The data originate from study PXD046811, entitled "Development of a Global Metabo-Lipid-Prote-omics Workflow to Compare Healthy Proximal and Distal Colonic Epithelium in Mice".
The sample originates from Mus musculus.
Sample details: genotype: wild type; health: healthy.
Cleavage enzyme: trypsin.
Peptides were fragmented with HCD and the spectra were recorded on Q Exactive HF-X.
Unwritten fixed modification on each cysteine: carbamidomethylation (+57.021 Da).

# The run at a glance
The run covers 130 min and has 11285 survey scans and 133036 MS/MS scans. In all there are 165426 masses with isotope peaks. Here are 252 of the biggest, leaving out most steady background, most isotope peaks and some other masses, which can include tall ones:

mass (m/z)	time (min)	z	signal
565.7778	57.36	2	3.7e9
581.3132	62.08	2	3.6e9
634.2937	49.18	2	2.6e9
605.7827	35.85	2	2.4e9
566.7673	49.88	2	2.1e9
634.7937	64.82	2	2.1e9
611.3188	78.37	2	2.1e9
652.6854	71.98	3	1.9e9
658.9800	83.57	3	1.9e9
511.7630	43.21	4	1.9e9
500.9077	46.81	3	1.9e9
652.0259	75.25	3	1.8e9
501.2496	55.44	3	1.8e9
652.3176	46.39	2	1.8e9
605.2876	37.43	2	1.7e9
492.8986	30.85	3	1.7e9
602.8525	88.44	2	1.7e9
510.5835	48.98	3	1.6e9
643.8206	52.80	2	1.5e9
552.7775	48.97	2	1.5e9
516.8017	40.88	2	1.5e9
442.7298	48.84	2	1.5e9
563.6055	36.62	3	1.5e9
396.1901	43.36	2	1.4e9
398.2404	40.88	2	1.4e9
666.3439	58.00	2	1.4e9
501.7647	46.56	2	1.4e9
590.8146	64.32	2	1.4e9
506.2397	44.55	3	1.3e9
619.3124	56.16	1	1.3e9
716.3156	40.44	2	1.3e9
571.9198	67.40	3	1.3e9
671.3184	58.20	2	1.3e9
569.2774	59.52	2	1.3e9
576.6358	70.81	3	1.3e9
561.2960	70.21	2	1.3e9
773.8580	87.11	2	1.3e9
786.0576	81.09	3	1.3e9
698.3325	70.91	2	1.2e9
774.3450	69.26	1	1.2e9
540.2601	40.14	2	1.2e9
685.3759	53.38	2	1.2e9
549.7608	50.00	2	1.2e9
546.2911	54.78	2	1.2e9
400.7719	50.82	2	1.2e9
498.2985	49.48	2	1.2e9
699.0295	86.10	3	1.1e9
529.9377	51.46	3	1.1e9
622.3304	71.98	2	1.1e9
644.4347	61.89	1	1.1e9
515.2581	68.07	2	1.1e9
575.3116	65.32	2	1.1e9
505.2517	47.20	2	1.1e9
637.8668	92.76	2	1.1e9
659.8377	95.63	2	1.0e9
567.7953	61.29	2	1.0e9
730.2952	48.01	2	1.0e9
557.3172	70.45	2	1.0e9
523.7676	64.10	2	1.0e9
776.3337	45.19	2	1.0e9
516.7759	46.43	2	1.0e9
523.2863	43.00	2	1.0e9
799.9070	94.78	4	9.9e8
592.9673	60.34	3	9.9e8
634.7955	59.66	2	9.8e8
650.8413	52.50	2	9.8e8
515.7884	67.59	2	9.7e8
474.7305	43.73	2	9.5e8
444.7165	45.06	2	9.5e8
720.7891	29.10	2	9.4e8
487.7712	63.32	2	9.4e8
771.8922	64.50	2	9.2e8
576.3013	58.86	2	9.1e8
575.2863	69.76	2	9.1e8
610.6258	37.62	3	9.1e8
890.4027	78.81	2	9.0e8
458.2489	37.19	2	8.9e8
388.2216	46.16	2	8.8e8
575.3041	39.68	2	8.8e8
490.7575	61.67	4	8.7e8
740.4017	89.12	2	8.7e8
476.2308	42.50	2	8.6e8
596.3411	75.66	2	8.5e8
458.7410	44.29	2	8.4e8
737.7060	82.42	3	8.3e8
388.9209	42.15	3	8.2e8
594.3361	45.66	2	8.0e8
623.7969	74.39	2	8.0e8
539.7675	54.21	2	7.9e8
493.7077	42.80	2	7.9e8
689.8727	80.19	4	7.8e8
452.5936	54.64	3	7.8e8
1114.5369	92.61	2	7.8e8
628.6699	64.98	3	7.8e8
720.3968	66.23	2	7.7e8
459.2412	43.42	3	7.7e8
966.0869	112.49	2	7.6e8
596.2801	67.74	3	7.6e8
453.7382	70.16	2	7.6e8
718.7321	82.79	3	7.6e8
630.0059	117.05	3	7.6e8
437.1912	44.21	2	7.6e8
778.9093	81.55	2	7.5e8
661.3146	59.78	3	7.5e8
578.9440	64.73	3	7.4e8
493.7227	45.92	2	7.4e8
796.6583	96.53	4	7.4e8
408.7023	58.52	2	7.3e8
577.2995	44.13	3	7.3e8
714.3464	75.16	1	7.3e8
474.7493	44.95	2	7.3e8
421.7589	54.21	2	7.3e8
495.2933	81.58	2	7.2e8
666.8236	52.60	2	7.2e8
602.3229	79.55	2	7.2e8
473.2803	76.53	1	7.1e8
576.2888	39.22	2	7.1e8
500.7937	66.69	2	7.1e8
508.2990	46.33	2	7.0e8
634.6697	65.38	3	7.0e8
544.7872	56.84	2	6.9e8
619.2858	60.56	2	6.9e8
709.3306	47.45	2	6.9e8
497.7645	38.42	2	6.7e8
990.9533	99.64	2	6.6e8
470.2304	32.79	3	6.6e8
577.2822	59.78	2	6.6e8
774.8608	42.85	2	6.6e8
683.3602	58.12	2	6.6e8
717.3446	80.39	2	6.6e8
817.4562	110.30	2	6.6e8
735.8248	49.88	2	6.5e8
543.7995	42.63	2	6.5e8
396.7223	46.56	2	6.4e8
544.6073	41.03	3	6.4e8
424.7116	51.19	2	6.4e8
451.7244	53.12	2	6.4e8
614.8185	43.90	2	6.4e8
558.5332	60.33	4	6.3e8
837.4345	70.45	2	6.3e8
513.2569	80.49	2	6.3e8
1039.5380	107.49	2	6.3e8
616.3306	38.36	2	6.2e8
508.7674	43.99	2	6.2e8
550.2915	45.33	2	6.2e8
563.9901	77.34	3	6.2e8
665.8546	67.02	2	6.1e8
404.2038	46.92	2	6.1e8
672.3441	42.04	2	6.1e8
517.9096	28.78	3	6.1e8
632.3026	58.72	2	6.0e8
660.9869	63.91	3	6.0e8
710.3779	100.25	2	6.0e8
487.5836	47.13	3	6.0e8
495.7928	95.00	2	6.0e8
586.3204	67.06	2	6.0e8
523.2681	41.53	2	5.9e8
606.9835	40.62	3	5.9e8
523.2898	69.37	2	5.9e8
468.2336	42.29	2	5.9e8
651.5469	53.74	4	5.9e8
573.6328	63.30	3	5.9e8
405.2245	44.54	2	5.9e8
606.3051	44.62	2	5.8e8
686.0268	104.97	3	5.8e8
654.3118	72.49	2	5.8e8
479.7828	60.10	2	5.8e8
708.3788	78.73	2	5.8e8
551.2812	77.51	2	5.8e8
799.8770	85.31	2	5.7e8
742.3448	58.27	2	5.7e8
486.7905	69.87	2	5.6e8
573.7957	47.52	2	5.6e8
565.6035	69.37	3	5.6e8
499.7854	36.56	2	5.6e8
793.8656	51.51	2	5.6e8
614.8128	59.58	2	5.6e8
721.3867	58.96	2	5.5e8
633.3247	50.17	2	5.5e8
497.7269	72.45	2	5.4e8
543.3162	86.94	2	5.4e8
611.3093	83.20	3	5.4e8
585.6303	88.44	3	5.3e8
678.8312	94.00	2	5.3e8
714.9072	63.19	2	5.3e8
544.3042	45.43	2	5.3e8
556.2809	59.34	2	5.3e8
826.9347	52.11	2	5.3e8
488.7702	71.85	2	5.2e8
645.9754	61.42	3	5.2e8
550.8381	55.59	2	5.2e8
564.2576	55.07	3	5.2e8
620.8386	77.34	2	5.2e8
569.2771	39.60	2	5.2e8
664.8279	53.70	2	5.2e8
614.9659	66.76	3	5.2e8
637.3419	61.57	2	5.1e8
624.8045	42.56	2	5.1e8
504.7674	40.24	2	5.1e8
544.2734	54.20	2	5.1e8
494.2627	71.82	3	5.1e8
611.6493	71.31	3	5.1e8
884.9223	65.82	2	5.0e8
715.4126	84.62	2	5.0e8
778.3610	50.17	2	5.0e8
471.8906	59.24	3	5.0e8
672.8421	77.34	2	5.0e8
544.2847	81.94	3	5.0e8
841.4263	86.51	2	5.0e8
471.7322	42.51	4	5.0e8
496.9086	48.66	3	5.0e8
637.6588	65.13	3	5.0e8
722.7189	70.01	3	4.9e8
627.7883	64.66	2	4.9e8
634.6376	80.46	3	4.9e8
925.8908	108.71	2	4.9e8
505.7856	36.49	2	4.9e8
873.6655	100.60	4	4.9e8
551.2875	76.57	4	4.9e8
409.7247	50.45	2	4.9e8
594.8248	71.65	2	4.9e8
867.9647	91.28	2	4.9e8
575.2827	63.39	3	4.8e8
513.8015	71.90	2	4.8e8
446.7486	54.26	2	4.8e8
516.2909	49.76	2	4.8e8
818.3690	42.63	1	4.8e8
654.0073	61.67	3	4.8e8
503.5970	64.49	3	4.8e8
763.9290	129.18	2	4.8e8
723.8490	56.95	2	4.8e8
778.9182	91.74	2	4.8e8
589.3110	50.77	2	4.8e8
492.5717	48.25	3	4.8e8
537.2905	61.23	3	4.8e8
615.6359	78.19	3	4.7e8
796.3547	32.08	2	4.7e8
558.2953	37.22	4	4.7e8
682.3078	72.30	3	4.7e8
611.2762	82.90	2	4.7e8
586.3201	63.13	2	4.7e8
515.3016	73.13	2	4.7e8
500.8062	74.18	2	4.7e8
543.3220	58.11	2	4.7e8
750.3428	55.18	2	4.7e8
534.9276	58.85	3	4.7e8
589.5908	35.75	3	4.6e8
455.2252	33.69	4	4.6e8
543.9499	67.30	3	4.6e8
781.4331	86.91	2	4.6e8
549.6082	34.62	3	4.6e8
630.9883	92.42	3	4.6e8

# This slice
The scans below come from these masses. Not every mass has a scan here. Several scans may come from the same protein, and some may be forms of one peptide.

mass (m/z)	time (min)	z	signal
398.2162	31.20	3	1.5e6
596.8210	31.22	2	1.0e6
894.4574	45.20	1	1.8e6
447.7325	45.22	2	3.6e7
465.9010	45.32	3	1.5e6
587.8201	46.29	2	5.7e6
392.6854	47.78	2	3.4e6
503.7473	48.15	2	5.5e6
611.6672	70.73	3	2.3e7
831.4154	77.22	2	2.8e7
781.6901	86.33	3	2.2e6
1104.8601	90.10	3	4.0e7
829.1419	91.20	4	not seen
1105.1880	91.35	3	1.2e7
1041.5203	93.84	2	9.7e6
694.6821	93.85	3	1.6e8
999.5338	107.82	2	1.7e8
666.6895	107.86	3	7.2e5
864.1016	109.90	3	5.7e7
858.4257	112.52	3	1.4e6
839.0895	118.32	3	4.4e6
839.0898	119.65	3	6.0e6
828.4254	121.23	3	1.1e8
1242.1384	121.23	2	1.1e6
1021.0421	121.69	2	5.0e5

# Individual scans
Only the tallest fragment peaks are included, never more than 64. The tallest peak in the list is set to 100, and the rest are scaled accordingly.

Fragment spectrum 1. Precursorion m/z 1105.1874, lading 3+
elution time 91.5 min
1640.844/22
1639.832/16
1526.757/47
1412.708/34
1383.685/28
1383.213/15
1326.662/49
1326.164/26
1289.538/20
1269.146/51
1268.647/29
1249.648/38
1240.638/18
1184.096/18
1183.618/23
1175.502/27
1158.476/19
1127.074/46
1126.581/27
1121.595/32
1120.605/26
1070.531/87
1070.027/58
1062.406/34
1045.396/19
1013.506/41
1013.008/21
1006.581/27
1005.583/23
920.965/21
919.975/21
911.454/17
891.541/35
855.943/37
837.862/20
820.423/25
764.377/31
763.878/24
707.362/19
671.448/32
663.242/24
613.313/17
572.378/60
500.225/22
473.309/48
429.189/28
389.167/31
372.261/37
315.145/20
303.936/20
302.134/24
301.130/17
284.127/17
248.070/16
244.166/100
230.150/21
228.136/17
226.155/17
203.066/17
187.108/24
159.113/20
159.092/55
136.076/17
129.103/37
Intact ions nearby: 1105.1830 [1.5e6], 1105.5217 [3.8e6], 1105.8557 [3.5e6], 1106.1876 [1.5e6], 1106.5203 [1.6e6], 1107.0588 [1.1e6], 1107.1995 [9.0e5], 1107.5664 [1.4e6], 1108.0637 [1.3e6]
Matched peaks: 244.166 y2; 372.261 y3; 473.309 y4; 572.378 y5; 671.448 y6; 891.541 y8; 1005.583 y9; 1120.605 y10; 1249.648 y11; 1412.708 y12; 1526.757 y13; 763.878 y13++; 1639.832 y14; 820.423 y14++; 855.943 y15++; 919.975 y16++; 1013.008 y17++; 1070.027 y18++; 1126.581 y19++; 1268.647 y22++; 1326.164 y23++; 187.108 b2; 302.134 b3; 389.167 b4; 663.242 b6; 1062.406 b10; 1175.502 b11; 1289.538 b12; 129.103 y1-H2O; 226.155 y2-H2O; 911.454 y16-NH3++; 284.127 b3-H2O; 1045.396 b10-NH3; 1158.476 b11-NH3; 159.113 a2; 203.066 int(SD); 228.136 int(NL); 230.150 int(TK); 248.070 int(SC); 301.130 int(NW); 315.145 int(WQ); 429.189 int(NWQ); 500.225 int(NWQA); 136.076 immonium Y; 159.092 immonium W; 764.377 y13++ isotope; 1006.581 y9 isotope; 1013.506 y17++ isotope; 1070.531 y18++ isotope; 1127.074 y19++ isotope; 1269.146 y22++ isotope; 1326.662 y23++ isotope; 1640.844 y14 isotope
First choice: VSDSCNN[+0.9840]GNLINWQALNYEDNGYVVTKPK [weak]; else VSDSCNNGN[+0.9840]LINWQALNYEDNGYVVTKPK [very weak]
Source protein: Pentraxin family member (Mptx1, A0A0R4J077)

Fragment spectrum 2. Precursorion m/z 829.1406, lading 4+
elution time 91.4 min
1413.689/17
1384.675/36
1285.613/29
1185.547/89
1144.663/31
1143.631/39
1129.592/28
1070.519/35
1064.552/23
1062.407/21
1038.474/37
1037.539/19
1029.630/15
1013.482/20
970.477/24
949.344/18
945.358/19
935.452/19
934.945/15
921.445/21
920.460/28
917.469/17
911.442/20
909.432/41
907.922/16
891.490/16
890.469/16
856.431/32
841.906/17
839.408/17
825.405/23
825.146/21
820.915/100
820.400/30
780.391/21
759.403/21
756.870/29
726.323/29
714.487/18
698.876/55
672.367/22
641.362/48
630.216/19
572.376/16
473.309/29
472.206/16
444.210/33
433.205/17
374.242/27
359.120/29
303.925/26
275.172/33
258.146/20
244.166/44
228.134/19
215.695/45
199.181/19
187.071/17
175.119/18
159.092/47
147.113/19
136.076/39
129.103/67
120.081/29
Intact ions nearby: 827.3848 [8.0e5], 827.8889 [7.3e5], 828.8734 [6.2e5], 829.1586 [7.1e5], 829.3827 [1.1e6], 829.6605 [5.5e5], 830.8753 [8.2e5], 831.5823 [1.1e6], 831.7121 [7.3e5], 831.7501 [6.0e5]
Matched peaks: 147.113 y1; 244.166 y2; 473.309 y4; 572.376 y5; 1413.689 y12; 820.915 y14++; 856.431 y15++; 920.460 y16++; 1070.519 y18++; 129.103 y1-H2O; 136.076 immonium Y; 159.092 immonium W
First choice: VSDSCNNGNLINWQALNYEDN[+0.9840]GYVVTKPK [moderate]
Source protein: Pentraxin family member (Mptx1, A0A0R4J077), if the peptide is right

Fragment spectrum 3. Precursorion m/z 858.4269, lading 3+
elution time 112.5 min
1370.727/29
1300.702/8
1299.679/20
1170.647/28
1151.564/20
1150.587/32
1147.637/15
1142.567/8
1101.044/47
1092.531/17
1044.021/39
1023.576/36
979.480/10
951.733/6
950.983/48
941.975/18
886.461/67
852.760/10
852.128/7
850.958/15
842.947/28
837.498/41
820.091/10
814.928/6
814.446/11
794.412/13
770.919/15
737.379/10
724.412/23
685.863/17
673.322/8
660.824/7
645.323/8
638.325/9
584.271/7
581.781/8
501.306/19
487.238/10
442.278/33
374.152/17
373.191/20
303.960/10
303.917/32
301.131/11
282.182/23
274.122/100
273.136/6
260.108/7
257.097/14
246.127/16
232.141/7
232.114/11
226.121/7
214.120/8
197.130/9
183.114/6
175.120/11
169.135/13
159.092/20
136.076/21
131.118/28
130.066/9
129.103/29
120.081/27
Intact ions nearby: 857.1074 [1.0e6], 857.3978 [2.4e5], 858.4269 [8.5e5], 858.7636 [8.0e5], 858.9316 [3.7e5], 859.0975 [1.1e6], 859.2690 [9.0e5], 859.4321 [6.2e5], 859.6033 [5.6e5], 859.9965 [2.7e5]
Matched peaks: 175.120 y1; 232.141 y2; 442.278 y4; 724.412 y7; 837.498 y8; 1023.576 y9; 1170.647 y10; 1299.679 y11; 1370.727 y12; 685.863 y12++; 770.919 y14++; 842.947 y16++; 886.461 y17++; 950.983 y18++; 1044.021 y19++; 1101.044 y20++; 1150.587 y21++; 274.122 b2; 373.191 b3; 487.238 b4; 673.322 b5; 941.975 y18-H2O++; 1092.531 y20-NH3++; 246.127 a2; 645.323 a5; 852.760 p-NH3+++; 214.120 int(VN); 232.114 int(CV-CO); 260.108 int(CV); 273.136 int(NW-CO); 301.131 int(NW); 374.152 int(CVN); 120.081 immonium F; 159.092 immonium W
First choice: ICVNWESGSGIAEFWLN[-17.0265]GKPLGR [moderate]
Source protein: Pentraxin family member (Mptx1, A0A0R4J077), if the peptide is right

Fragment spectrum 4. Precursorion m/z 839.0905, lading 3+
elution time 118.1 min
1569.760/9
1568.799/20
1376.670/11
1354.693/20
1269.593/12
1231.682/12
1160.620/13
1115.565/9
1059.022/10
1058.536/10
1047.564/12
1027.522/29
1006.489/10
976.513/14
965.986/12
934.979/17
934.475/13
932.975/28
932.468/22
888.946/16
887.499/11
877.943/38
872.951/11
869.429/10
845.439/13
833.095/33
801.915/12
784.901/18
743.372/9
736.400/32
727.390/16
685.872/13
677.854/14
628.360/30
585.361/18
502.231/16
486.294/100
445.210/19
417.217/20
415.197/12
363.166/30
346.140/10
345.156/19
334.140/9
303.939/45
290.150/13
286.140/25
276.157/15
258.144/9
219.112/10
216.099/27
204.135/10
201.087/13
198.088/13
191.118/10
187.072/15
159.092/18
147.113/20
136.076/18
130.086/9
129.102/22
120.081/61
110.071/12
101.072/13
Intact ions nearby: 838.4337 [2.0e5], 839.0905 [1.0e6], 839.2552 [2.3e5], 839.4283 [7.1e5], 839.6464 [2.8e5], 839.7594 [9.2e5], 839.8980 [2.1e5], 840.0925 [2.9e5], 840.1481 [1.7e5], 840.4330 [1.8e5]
Matched peaks: 147.113 y1; 276.157 y2; 486.294 y4; 585.361 y5; 1354.693 y11; 677.854 y11++; 727.390 y12++; 1568.799 y13; 784.901 y13++; 877.943 y14++; 934.475 y15++; 1027.522 y17++; 216.099 b2; 363.166 b3; 129.102 y1-H2O; 130.086 y1-NH3; 258.144 y2-H2O; 869.429 y14-NH3++; 198.088 b2-H2O; 345.156 b3-H2O; 346.140 b3-NH3; 445.210 b4-NH3; 502.231 b5-NH3; 743.372 b7-H2O; 1006.489 b17-H2O++; 101.072 a1; 833.095 p-H2O+++; 187.072 int(GE); 286.140 int(VGE); 415.197 int(IWD); 110.071 immonium H; 120.081 immonium F; 159.092 immonium W; 934.979 y15++ isotope
First choice: QSFVGEIWDVSLW[+31.9898]DHVVPLEK [moderate]
Source protein: Pentraxin family member (Mptx1, A0A0R4J077), if the peptide is right

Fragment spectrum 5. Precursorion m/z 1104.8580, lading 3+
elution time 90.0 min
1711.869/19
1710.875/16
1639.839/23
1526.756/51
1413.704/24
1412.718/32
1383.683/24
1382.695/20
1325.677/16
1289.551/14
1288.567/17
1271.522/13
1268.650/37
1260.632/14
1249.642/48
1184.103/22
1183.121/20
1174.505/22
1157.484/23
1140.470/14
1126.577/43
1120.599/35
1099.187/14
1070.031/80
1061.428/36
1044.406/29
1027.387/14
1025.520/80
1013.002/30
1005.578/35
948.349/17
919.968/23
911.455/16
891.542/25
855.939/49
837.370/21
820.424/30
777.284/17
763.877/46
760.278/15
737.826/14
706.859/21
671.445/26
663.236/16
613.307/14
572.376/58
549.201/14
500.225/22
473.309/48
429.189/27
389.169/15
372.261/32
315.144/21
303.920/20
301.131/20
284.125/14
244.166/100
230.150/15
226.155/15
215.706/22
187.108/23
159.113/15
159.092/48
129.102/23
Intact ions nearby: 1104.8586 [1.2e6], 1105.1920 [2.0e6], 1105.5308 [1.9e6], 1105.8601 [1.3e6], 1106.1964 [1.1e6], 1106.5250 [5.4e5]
Matched peaks: 244.166 y2; 372.261 y3; 473.309 y4; 572.376 y5; 671.445 y6; 891.542 y8; 1005.578 y9; 1120.599 y10; 1249.642 y11; 1412.718 y12; 706.859 y12++; 1526.756 y13; 763.877 y13++; 1639.839 y14; 820.424 y14++; 1710.875 y15; 855.939 y15++; 919.968 y16++; 1013.002 y17++; 1070.031 y18++; 1126.577 y19++; 1183.121 y20++; 1268.650 y22++; 1325.677 y23++; 1382.695 y24++; 187.108 b2; 389.169 b4; 549.201 b5; 663.236 b6; 777.284 b7; 948.349 b9; 1061.428 b10; 1174.505 b11; 1288.567 b12; 129.102 y1-H2O; 226.155 y2-H2O; 911.455 y16-NH3++; 284.125 b3-H2O; 1044.406 b10-NH3; 1157.484 b11-NH3; 1271.522 b12-NH3; 159.113 a2; 1099.187 p-NH3+++; 230.150 int(TK); 301.131 int(NW); 315.144 int(WQ); 429.189 int(NWQ); 500.225 int(NWQA); 159.092 immonium W; 1711.869 y15 isotope
First choice: VSDSCNNGNLINWQALNYEDNGYVVTKPK [very strong]
Source protein: Pentraxin family member (Mptx1, A0A0R4J077)

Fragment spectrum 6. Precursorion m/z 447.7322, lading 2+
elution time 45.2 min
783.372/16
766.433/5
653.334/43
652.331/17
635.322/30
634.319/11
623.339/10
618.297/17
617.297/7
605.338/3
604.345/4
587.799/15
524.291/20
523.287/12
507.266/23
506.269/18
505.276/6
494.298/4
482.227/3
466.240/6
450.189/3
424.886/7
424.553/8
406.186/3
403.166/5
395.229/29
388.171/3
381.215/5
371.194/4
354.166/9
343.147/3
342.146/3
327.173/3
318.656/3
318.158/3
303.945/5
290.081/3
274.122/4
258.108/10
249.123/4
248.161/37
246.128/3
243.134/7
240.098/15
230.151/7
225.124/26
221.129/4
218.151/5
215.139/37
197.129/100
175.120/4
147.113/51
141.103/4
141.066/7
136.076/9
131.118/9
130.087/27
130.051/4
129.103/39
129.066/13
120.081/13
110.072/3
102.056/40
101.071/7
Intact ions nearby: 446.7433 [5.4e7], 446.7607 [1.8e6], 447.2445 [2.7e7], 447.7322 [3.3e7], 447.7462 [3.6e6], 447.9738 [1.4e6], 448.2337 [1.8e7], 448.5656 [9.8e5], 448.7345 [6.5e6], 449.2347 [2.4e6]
Matched peaks: 147.113 y1; 248.161 y2; 395.229 y3; 523.287 y4; 652.331 y5; 243.134 b2; 129.103 y1-H2O; 130.087 y1-NH3; 230.151 y2-H2O; 505.276 y4-H2O; 634.319 y5-H2O; 318.158 y5-NH3++; 225.124 b2-H2O; 354.166 b3-H2O; 482.227 b4-H2O; 102.056 a1; 215.139 a2; 221.129 int(FT-CO); 240.098 int(EQ-H2O); 249.123 int(FT); 258.108 int(EQ); 371.194 int(LEQ); 101.071 immonium Q; 120.081 immonium F
First choice: ELEQFTK [very strong]
Source protein: NADH dehydrogenase [ubiquinone] 1 beta subcomplex subunit 10 (Ndufb10, Q9DCS9)

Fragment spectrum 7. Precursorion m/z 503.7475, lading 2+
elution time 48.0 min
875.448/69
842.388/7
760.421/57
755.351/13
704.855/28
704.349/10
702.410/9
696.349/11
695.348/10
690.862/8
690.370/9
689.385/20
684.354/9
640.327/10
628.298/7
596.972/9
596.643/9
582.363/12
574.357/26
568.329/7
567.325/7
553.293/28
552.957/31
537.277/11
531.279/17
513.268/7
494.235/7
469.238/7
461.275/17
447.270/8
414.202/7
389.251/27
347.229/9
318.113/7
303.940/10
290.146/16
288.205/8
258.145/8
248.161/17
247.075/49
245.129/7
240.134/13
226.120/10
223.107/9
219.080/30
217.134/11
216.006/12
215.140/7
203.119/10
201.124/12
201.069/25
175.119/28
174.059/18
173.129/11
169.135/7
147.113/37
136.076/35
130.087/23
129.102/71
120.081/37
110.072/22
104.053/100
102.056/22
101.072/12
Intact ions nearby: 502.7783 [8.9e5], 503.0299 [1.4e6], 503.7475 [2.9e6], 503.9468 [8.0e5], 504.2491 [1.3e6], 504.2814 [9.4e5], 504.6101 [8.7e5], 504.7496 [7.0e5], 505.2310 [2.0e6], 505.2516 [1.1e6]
Matched peaks: 147.113 y1; 248.161 y2; 347.229 y3; 461.275 y4; 574.357 y5; 689.385 y6; 760.421 y7; 875.448 y8; 247.075 b2; 318.113 b3; 129.102 y1-H2O; 130.087 y1-NH3; 219.080 a2; 414.202 int(ADIN); 104.053 immonium M
First choice: MDADINVTK [very strong]
Source protein: Formin-binding protein 1 (Fnbp1, Q80TY0)

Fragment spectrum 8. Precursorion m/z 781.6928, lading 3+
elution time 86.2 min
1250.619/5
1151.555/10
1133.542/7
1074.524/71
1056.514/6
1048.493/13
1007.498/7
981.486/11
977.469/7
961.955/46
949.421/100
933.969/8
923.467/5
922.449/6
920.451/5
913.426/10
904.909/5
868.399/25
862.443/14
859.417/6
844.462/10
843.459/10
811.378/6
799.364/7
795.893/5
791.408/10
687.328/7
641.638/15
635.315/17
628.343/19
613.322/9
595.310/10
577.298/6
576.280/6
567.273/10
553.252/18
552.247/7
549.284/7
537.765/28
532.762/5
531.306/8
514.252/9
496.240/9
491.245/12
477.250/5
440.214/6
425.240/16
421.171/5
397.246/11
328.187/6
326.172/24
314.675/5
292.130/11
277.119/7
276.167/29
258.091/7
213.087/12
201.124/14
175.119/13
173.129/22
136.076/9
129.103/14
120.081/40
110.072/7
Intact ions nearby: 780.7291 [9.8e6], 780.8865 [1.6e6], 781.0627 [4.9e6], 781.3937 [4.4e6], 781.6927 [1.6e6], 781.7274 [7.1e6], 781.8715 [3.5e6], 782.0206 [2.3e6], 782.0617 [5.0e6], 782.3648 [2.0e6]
Matched peaks: 175.119 y1; 531.306 y4; 923.467 y7; 913.426 y15++; 961.955 y16++; 292.130 b3; 421.171 b4; 904.909 y15-NH3++; 120.081 immonium F; 136.076 immonium Y
First choice: SGFEPPGDIEFEDYTQPMKR [strong]
Source protein: Formin-binding protein 1 (Fnbp1, Q80TY0)
Probable second peptide in the scan: VVHCSDLGLTSVPNNIPFDTR, charge 3, m/z 781.06; its peaks: 276.167 y2; 635.315 y5; 811.378 b7; 862.443 y7; 868.399 b8; 981.486 b9

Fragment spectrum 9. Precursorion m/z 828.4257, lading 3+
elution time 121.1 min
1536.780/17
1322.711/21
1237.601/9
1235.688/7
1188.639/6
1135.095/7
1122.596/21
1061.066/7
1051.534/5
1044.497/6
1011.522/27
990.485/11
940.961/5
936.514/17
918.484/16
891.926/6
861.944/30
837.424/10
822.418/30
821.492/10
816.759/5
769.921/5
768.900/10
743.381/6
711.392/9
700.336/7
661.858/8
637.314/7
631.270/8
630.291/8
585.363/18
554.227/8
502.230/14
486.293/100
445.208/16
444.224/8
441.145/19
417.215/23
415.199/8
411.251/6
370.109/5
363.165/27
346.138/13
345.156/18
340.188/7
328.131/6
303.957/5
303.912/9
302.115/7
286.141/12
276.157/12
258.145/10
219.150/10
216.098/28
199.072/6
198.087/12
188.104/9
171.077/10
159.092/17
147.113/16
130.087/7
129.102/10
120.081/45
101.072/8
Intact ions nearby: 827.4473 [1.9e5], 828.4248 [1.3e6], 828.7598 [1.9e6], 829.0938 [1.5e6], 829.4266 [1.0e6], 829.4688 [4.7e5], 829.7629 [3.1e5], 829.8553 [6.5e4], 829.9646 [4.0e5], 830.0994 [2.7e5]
Matched peaks: 147.113 y1; 276.157 y2; 486.293 y4; 585.363 y5; 821.492 y7; 411.251 y7++; 936.514 y8; 1122.596 y9; 1235.688 y10; 1322.711 y11; 661.858 y11++; 711.392 y12++; 1536.780 y13; 768.900 y13++; 861.944 y14++; 918.484 y15++; 1011.522 y17++; 1061.066 y18++; 216.098 b2; 363.165 b3; 129.102 y1-H2O; 130.087 y1-NH3; 258.145 y2-H2O; 198.087 b2-H2O; 199.072 b2-NH3; 345.156 b3-H2O; 346.138 b3-NH3; 444.224 b4-H2O; 445.208 b4-NH3; 502.230 b5-NH3; 630.291 b6-H2O; 631.270 b6-NH3; 743.381 b7-H2O; 1044.497 b9-H2O; 891.926 b15-NH3++; 940.961 b16-H2O++; 990.485 b17-H2O++; 101.072 a1; 188.104 a2; 822.418 p-H2O+++; 286.141 int(VGE); 302.115 int(WD); 340.188 int(PLE); 415.199 int(IWD); 120.081 immonium F; 159.092 immonium W
First choice: QSFVGEIWDVSLWDHVVPLEK [very strong]
Source protein: Pentraxin family member (Mptx1, A0A0R4J077)

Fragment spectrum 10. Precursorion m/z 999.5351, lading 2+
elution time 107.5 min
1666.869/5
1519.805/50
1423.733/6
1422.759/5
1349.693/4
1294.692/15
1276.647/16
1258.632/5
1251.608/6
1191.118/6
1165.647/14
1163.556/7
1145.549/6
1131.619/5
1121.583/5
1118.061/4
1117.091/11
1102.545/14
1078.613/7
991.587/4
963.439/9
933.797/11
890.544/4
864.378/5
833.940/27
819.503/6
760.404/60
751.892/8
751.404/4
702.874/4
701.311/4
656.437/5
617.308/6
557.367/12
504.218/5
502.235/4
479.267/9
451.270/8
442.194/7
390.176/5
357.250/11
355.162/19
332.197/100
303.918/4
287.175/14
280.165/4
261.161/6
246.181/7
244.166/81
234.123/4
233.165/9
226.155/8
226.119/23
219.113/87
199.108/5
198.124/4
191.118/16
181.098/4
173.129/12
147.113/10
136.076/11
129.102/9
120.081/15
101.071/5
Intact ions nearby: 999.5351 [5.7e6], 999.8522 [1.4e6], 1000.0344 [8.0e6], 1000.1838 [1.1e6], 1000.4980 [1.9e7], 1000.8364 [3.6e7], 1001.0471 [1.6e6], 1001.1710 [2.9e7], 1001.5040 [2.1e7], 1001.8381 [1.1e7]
Matched peaks: 147.113 y1; 244.166 y2; 357.250 y3; 557.367 y5; 656.437 y6; 819.503 y7; 890.544 y8; 991.587 y9; 1078.613 y10; 1165.647 y11; 1294.692 y12; 1422.759 y13; 1519.805 y14; 760.404 y14++; 1666.869 y15; 833.940 y15++; 219.113 b2; 332.197 b3; 479.267 b4; 129.102 y1-H2O; 226.155 y2-H2O; 702.874 y13-H2O++; 751.404 y14-H2O++; 751.892 y14-NH3++; 191.118 a2; 451.270 a4; 198.124 int(PQ-CO); 226.119 int(PQ); 233.165 int(FI-CO); 261.161 int(FI); 355.162 int(PQE); 442.194 int(PQES); 502.235 int(FPQE); 101.071 immonium Q; 120.081 immonium F; 136.076 immonium Y
First choice: AFIFPQESSTAYVSLIPK [very strong]
Source protein: Pentraxin family member (Mptx1, A0A0R4J077)

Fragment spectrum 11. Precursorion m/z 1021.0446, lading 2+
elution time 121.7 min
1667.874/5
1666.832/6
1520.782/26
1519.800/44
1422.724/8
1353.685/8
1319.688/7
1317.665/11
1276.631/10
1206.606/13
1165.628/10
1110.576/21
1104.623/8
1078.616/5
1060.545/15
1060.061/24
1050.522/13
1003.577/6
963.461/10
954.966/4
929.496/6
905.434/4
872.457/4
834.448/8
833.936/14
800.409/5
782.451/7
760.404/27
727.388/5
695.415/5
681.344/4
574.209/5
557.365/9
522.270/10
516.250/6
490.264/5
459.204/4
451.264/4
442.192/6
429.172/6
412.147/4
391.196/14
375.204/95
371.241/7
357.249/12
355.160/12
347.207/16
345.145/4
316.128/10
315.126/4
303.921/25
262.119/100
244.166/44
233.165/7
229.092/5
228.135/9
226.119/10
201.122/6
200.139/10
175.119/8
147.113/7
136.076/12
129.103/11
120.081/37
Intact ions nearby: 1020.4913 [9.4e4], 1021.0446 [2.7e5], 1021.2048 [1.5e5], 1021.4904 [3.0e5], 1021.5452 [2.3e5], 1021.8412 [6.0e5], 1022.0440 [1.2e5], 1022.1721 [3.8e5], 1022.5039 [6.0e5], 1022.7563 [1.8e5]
Relative to scan 10, the neutral mass is about 43.02 Da heavier. Recurring here: that scan's y1, y2, y3, y5, y10, y14, y14++ and y15++.
Matched peaks: 147.113 y1; 244.166 y2; 357.249 y3; 557.365 y5; 1078.616 y10; 1519.800 y14; 760.404 y14++; 833.936 y15++; 262.119 b2; 375.204 b3; 522.270 b4; 963.461 b8; 129.103 y1-H2O; 347.207 a3; 201.122 int(SL); 226.119 int(PQ); 355.160 int(PQE); 442.192 int(PQES); 120.081 immonium F; 136.076 immonium Y
First choice: [+43.0058]-AFIFPQESSTAYVSLIPK [strong]
Source protein: Pentraxin family member (Mptx1, A0A0R4J077)

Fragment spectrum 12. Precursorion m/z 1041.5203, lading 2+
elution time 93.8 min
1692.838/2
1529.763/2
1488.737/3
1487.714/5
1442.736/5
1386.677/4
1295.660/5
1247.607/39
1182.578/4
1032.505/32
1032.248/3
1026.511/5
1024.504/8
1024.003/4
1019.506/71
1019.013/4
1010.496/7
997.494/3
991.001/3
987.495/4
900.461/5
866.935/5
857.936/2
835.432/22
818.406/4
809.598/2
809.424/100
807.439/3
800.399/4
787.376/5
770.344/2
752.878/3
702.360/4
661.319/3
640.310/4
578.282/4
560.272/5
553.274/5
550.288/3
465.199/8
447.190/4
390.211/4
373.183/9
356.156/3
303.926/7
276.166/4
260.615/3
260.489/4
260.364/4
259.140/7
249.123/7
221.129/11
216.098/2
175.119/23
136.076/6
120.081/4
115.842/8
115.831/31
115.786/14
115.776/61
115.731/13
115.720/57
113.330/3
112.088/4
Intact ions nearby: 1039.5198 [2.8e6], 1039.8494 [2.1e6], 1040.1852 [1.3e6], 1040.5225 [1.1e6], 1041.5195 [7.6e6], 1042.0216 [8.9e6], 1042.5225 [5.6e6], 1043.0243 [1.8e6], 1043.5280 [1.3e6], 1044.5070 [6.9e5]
Matched peaks: 175.119 y1; 276.166 y2; 390.211 y3; 553.274 y4; 640.310 y5; 787.376 y6; 900.461 y7; 987.495 y8; 1247.607 y10; 702.360 y11++; 752.878 y12++; 809.424 y13++; 866.935 y14++; 991.001 y16++; 249.123 b2; 465.199 b4; 578.282 b5; 835.432 b7; 1182.578 b10; 1295.660 b11; 1442.736 b12; 1529.763 b13; 1692.838 b14; 259.140 y2-NH3; 373.183 y3-NH3; 770.344 y6-NH3; 1386.677 y11-NH3; 1487.714 y12-NH3; 857.936 y14-H2O++; 447.190 b4-H2O; 560.272 b5-H2O; 661.319 b6-H2O; 818.406 b7-NH3; 221.129 a2; 550.288 a5; 807.439 a7; 1032.505 p-H2O++; 216.098 int(NT); 112.088 immonium R-NH3; 120.081 immonium F; 136.076 immonium Y
First choice: TFTDLTRPYSIFSYNTR [very strong]
Source protein: Pentraxin family member (Mptx1, A0A0R4J077)

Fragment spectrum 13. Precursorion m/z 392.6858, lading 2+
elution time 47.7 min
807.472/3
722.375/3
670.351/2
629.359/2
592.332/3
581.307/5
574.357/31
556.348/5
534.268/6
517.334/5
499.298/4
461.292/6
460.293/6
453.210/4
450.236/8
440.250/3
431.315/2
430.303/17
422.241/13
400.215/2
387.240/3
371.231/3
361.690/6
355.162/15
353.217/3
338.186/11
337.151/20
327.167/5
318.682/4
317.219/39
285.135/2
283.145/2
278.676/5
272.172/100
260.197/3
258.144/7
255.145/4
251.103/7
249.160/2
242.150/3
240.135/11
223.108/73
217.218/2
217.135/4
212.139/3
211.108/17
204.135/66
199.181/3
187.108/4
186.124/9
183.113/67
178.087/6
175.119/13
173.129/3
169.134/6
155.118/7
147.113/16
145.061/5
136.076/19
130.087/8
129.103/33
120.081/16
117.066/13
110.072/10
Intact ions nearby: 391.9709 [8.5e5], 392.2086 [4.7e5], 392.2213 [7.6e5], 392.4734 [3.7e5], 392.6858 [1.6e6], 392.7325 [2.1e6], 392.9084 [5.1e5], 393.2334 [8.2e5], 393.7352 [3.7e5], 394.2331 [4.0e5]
Matched peaks: 147.113 y1; 204.135 y2; 317.219 y3; 534.268 y5; 251.103 b2; 129.103 y1-H2O; 130.087 y1-NH3; 186.124 y2-H2O; 187.108 y2-NH3; 223.108 a2; 136.076 immonium Y
First choice: YSCGLGK [strong]
Source protein: BEN domain-containing protein 4 (Bend4, P86174)

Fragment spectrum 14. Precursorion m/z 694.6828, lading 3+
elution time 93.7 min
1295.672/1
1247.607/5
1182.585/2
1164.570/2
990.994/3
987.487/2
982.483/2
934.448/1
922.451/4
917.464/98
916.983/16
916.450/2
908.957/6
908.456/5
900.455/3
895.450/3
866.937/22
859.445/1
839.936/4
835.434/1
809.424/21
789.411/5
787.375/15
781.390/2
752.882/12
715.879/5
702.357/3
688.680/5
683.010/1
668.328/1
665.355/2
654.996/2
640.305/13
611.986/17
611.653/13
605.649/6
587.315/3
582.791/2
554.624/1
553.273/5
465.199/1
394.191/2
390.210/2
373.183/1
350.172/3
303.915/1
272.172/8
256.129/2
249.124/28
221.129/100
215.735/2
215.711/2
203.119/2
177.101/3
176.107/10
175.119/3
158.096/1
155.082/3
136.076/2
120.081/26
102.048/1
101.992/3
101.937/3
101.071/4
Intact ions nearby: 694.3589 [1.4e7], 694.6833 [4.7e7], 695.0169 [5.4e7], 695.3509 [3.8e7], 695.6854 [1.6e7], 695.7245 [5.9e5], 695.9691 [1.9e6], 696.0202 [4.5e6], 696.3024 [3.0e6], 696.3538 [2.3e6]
The same neutral mass as scan 12, in a different charge state and at about the same time. The peaks in common include that scan's y7, y8, y10, y11++, y12++, y13++, y14++ and y16++.
Matched peaks: 175.119 y1; 390.210 y3; 553.273 y4; 640.305 y5; 787.375 y6; 394.191 y6++; 900.455 y7; 987.487 y8; 1247.607 y10; 702.357 y11++; 752.882 y12++; 809.424 y13++; 866.937 y14++; 917.464 y15++; 990.994 y16++; 249.124 b2; 350.172 b3; 465.199 b4; 835.434 b7; 1182.585 b10; 1295.672 b11; 373.183 y3-NH3; 908.456 y15-H2O++; 908.957 y15-NH3++; 982.483 y16-NH3++; 1164.570 b10-H2O; 582.791 b10-H2O++; 221.129 a2; 688.680 p-H2O+++; 120.081 immonium F; 136.076 immonium Y
First choice: TFTDLTRPYSIFSYNTR [very strong]
Source protein: Pentraxin family member (Mptx1, A0A0R4J077)

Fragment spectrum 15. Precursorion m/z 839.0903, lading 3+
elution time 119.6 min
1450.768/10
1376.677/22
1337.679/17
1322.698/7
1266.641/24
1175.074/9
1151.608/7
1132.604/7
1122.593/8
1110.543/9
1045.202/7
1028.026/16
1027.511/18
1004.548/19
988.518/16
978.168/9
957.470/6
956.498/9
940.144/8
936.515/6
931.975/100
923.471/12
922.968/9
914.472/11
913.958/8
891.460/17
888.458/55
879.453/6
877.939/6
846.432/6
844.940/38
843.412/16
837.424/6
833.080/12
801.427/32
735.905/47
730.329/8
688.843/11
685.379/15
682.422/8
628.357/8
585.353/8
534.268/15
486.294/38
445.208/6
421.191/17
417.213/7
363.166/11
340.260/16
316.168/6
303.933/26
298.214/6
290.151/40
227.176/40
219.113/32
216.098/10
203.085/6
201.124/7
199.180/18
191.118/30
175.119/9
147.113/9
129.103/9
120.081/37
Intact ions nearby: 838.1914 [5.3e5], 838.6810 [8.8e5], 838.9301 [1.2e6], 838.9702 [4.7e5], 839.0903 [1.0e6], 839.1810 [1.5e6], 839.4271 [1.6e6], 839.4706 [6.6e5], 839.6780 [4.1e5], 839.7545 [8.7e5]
Relative to scan 9, this peptide measures about 31.99 Da heavier. Shared peaks include scan 9's b2, b3, y1, y4, y5, y8, y9 and y11. Shifted by that mass, divided by the ion's charge: scan 9's y14++ to 877.939, y17++ to 1027.511.
Matched peaks: 147.113 y1; 486.294 y4; 585.353 y5; 936.515 y8; 1122.593 y9; 1322.698 y11; 877.939 y14++; 1027.511 y17++; 216.098 b2; 363.166 b3; 129.103 y1-H2O; 445.208 b4-NH3; 833.080 p-H2O+++; 120.081 immonium F
First choice: QSFVGEIW[+31.9898]DVSLWDHVVPLEK [moderate]
Source protein: Pentraxin family member (Mptx1, A0A0R4J077), if the peptide is right

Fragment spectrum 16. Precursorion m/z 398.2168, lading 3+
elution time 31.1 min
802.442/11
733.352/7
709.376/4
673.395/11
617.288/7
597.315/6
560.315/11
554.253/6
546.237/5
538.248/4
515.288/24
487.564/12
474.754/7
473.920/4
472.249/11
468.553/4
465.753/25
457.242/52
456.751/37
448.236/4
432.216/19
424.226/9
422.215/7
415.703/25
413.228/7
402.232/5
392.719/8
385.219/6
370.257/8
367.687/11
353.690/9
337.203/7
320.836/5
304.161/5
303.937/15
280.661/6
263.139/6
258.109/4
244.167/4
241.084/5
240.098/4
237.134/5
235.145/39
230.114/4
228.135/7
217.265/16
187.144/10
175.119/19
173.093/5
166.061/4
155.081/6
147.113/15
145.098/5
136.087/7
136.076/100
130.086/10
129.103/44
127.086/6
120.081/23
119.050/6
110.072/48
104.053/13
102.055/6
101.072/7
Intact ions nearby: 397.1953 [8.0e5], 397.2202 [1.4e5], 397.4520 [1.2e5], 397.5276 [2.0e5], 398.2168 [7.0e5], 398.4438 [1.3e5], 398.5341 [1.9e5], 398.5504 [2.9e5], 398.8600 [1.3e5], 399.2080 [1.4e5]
Matched peaks: 175.119 y1; 304.161 y2; 432.216 y3; 560.315 y4; 280.661 y4++; 673.395 y5; 337.203 y5++; 802.442 y6; 465.753 y7++; 515.288 y8++; 263.139 b2; 392.719 y6-H2O++; 456.751 y7-H2O++; 457.242 y7-NH3++; 235.145 a2; 228.135 int(VQ); 230.114 int(QE-CO); 240.098 int(QE-H2O); 258.109 int(QE); 101.072 immonium Q; 102.055 immonium E; 136.076 immonium Y
First choice: YVQELKQER [very strong]
Source protein: Formin-binding protein 1 (Fnbp1, Q80TY0)

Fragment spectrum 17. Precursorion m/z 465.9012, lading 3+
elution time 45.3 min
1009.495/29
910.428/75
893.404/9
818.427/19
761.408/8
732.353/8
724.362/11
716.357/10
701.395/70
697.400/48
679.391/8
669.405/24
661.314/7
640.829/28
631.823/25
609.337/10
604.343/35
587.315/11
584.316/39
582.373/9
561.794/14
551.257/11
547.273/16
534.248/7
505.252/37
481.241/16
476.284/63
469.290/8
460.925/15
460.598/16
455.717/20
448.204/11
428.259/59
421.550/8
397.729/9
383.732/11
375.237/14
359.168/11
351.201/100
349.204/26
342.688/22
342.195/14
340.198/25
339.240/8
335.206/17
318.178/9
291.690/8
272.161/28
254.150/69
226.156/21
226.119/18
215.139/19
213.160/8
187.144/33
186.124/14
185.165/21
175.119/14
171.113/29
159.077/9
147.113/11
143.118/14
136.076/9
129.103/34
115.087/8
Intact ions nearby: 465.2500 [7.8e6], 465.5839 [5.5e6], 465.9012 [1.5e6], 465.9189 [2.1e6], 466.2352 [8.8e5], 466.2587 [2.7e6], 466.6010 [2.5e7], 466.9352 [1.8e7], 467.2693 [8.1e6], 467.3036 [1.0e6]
Matched peaks: 175.119 y1; 661.314 y5; 732.353 y6; 551.257 b5
First choice: HQGEVLAVEEER [moderate]
Source protein: Pleckstrin homology-like domain family B member 1 (Phldb1, Q6PDH0), if the peptide is right
Probable second peptide in the scan: IGTLVGEDKYGNK, charge 3, m/z 465.25; its peaks: 147.113 y1; 171.113 b2; 272.161 b3; 318.178 y3; 481.241 y4; 609.337 y5; 724.362 y6; 910.428 y8; 1009.495 y9

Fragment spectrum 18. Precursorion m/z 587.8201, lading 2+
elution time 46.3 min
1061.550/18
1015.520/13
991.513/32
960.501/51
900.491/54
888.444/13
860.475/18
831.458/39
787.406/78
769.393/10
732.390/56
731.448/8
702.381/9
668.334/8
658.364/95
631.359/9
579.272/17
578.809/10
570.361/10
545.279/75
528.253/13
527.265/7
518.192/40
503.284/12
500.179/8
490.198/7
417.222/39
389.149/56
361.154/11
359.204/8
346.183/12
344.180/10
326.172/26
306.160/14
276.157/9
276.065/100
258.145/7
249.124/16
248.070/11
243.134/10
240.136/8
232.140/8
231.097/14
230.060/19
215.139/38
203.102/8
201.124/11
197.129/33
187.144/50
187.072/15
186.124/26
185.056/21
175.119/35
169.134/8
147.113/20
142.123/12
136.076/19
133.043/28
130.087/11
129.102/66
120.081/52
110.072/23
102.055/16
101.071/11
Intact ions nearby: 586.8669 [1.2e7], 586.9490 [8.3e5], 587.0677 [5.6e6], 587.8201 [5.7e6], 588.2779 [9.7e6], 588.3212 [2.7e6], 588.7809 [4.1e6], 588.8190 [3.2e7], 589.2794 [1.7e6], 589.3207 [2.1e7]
Matched peaks: 147.113 y1; 276.157 y2; 503.284 y4; 732.390 y6; 831.458 y7; 960.501 y8; 1061.550 y9; 215.139 b2; 344.180 b3; 129.102 y1-H2O; 130.087 y1-NH3; 258.145 y2-H2O; 197.129 b2-H2O; 326.172 b3-H2O; 187.144 a2; 578.809 p-H2O++; 101.071 immonium Q; 102.055 immonium E
First choice: LTEVTQNIEK [very strong]
Source protein: Formin-binding protein 1 (Fnbp1, Q80TY0)
Probable second peptide in the scan: CDLEIQANGR, charge 2, m/z 588.28; its peaks: 175.119 y1; 232.140 y2; 276.065 b2; 346.183 y3; 389.149 b3; 417.222 y4; 518.192 b4; 545.279 y5; 658.364 y6; 787.406 y7; 900.491 y8; 1015.520 y9

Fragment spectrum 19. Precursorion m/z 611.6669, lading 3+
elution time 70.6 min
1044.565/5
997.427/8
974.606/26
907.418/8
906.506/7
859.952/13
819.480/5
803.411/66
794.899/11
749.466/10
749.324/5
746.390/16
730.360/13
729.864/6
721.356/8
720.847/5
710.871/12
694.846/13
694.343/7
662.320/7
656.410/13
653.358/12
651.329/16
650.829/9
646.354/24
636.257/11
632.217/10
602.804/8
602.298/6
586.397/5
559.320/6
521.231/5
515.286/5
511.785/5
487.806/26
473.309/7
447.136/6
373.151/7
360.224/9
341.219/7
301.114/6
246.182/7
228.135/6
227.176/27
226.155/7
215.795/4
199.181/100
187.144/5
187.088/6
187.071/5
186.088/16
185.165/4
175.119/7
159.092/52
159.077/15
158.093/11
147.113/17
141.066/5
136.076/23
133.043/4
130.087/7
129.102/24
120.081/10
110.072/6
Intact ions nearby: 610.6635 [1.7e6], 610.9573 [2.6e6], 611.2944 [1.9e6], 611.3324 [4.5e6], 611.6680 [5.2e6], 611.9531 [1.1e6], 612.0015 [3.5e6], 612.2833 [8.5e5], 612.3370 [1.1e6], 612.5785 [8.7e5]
Matched peaks: nothing assigned
First choice: no reliable match

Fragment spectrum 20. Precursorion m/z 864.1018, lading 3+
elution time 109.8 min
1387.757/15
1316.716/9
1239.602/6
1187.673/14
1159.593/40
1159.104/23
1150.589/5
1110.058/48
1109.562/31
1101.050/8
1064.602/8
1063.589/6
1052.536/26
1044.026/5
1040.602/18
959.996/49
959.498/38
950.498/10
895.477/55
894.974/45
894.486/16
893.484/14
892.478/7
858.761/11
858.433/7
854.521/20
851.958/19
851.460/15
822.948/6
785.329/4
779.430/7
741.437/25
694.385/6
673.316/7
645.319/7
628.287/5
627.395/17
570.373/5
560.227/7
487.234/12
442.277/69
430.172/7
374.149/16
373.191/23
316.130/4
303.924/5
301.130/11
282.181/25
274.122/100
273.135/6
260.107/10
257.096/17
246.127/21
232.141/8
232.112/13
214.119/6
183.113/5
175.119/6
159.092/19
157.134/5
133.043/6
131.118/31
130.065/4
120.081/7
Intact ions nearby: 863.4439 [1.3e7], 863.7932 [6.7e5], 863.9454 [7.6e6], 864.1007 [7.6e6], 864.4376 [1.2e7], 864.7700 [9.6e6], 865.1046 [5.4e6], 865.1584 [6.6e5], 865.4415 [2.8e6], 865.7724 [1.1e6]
Matched peaks: 175.119 y1; 232.141 y2; 442.277 y4; 570.373 y5; 627.395 y6; 741.437 y7; 854.521 y8; 1040.602 y9; 1187.673 y10; 1316.716 y11; 1387.757 y12; 694.385 y12++; 779.430 y14++; 822.948 y15++; 851.460 y16++; 894.974 y17++; 959.498 y18++; 1052.536 y19++; 1109.562 y20++; 274.122 b2; 373.191 b3; 487.234 b4; 673.316 b5; 950.498 y18-H2O++; 1044.026 y19-NH3++; 1101.050 y20-NH3++; 1150.589 y21-NH3++; 785.329 b6-NH3; 246.127 a2; 645.319 a5; 858.433 p-NH3+++; 214.119 int(VN); 232.112 int(CV-CO); 260.107 int(CV); 273.135 int(NW-CO); 301.130 int(NW); 316.130 int(WE); 374.149 int(CVN); 430.172 int(NWE); 560.227 int(CVNW); 120.081 immonium F; 133.043 immonium C(cam); 159.092 immonium W; 851.958 y16++ isotope; 858.761 p-NH3+++ isotope; 895.477 y17++ isotope; 959.996 y18++ isotope; 1110.058 y20++ isotope
First choice: ICVNWESGSGIAEFWLNGKPLGR [very strong]
Source protein: Pentraxin family member (Mptx1, A0A0R4J077)

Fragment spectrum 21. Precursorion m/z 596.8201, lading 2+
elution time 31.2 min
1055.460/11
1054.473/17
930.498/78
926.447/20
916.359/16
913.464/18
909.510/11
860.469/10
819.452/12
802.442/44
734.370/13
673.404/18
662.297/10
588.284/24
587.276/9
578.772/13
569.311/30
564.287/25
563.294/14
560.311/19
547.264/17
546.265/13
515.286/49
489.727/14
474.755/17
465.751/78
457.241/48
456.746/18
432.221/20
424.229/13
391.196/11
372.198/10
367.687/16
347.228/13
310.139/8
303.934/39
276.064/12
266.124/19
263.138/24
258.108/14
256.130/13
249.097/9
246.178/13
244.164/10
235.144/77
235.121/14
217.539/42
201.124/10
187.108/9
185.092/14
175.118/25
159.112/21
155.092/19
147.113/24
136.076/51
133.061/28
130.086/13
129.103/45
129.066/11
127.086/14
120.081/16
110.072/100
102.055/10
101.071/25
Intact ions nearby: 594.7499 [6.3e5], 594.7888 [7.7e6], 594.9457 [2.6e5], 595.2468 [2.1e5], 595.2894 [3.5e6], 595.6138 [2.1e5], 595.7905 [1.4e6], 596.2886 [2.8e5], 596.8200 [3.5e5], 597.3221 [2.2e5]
The same neutral mass as scan 16, in a different charge state and at about the same time. Recurring here: scan 16's b2, y1, y3, y4, y5, y6, y7++ and y8++.
Matched peaks: 175.118 y1; 432.221 y3; 560.311 y4; 673.404 y5; 802.442 y6; 930.498 y7; 465.751 y7++; 515.286 y8++; 263.138 b2; 391.196 b3; 913.464 y7-NH3; 456.746 y7-H2O++; 457.241 y7-NH3++; 235.144 a2; 101.071 immonium Q; 102.055 immonium E; 136.076 immonium Y
First choice: YVQELKQER [very strong]
Source protein: Formin-binding protein 1 (Fnbp1, Q80TY0)

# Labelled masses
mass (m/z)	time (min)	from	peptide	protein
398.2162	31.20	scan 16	YVQELKQER	Fnbp1
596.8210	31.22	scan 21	YVQELKQER	Fnbp1
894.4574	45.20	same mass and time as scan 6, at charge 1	ELEQFTK	Ndufb10
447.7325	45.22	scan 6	ELEQFTK	Ndufb10
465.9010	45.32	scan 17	HQGEVLAVEEER (uncertain)	Phldb1, if the peptide is right
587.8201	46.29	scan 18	LTEVTQNIEK	Fnbp1
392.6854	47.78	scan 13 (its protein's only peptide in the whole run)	YSCGLGK	Bend4 (rests on one peptide)
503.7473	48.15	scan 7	MDADINVTK	Fnbp1
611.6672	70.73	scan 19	no label	-
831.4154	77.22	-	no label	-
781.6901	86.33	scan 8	SGFEPPGDIEFEDYTQPMKR	Fnbp1
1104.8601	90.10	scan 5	VSDSCNNGNLINWQALNYEDNGYVVTKPK	Mptx1
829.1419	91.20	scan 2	VSDSCNNGNLINWQALNYEDN[+0.9840]GYVVTKPK (uncertain)	Mptx1, if the peptide is right
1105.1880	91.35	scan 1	VSDSCNN[+0.9840]GNLINWQALNYEDNGYVVTKPK (site uncertain)	Mptx1
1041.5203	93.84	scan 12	TFTDLTRPYSIFSYNTR	Mptx1
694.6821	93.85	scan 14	TFTDLTRPYSIFSYNTR	Mptx1
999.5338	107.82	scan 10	AFIFPQESSTAYVSLIPK	Mptx1
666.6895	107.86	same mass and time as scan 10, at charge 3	AFIFPQESSTAYVSLIPK	Mptx1
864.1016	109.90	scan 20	ICVNWESGSGIAEFWLNGKPLGR	Mptx1
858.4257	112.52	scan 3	ICVNWESGSGIAEFWLN[-17.0265]GKPLGR (uncertain)	Mptx1, if the peptide is right
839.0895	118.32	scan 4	QSFVGEIWDVSLW[+31.9898]DHVVPLEK (uncertain)	Mptx1, if the peptide is right
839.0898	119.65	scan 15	QSFVGEIW[+31.9898]DVSLWDHVVPLEK (uncertain)	Mptx1, if the peptide is right
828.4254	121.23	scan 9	QSFVGEIWDVSLWDHVVPLEK	Mptx1
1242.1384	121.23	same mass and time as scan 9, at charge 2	QSFVGEIWDVSLWDHVVPLEK	Mptx1
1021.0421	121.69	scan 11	[+43.0058]-AFIFPQESSTAYVSLIPK	Mptx1

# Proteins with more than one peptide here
- Scans 1, 5, 9, 10, 11, 12, 14 and 20: 5 peptides of Pentraxin family member (Mptx1, A0A0R4J077). These scans cover residues 27-44, 58-74, 113-135 and 167-216 of its 219 residues. Scans 2, 3, 4 and 15 may belong here too.
- Scans 7, 8, 16, 18 and 21: 4 peptides of Formin-binding protein 1 (Fnbp1, Q80TY0). These scans cover residues 105-113, 158-166, 274-293 and 457-466 of its 616 residues.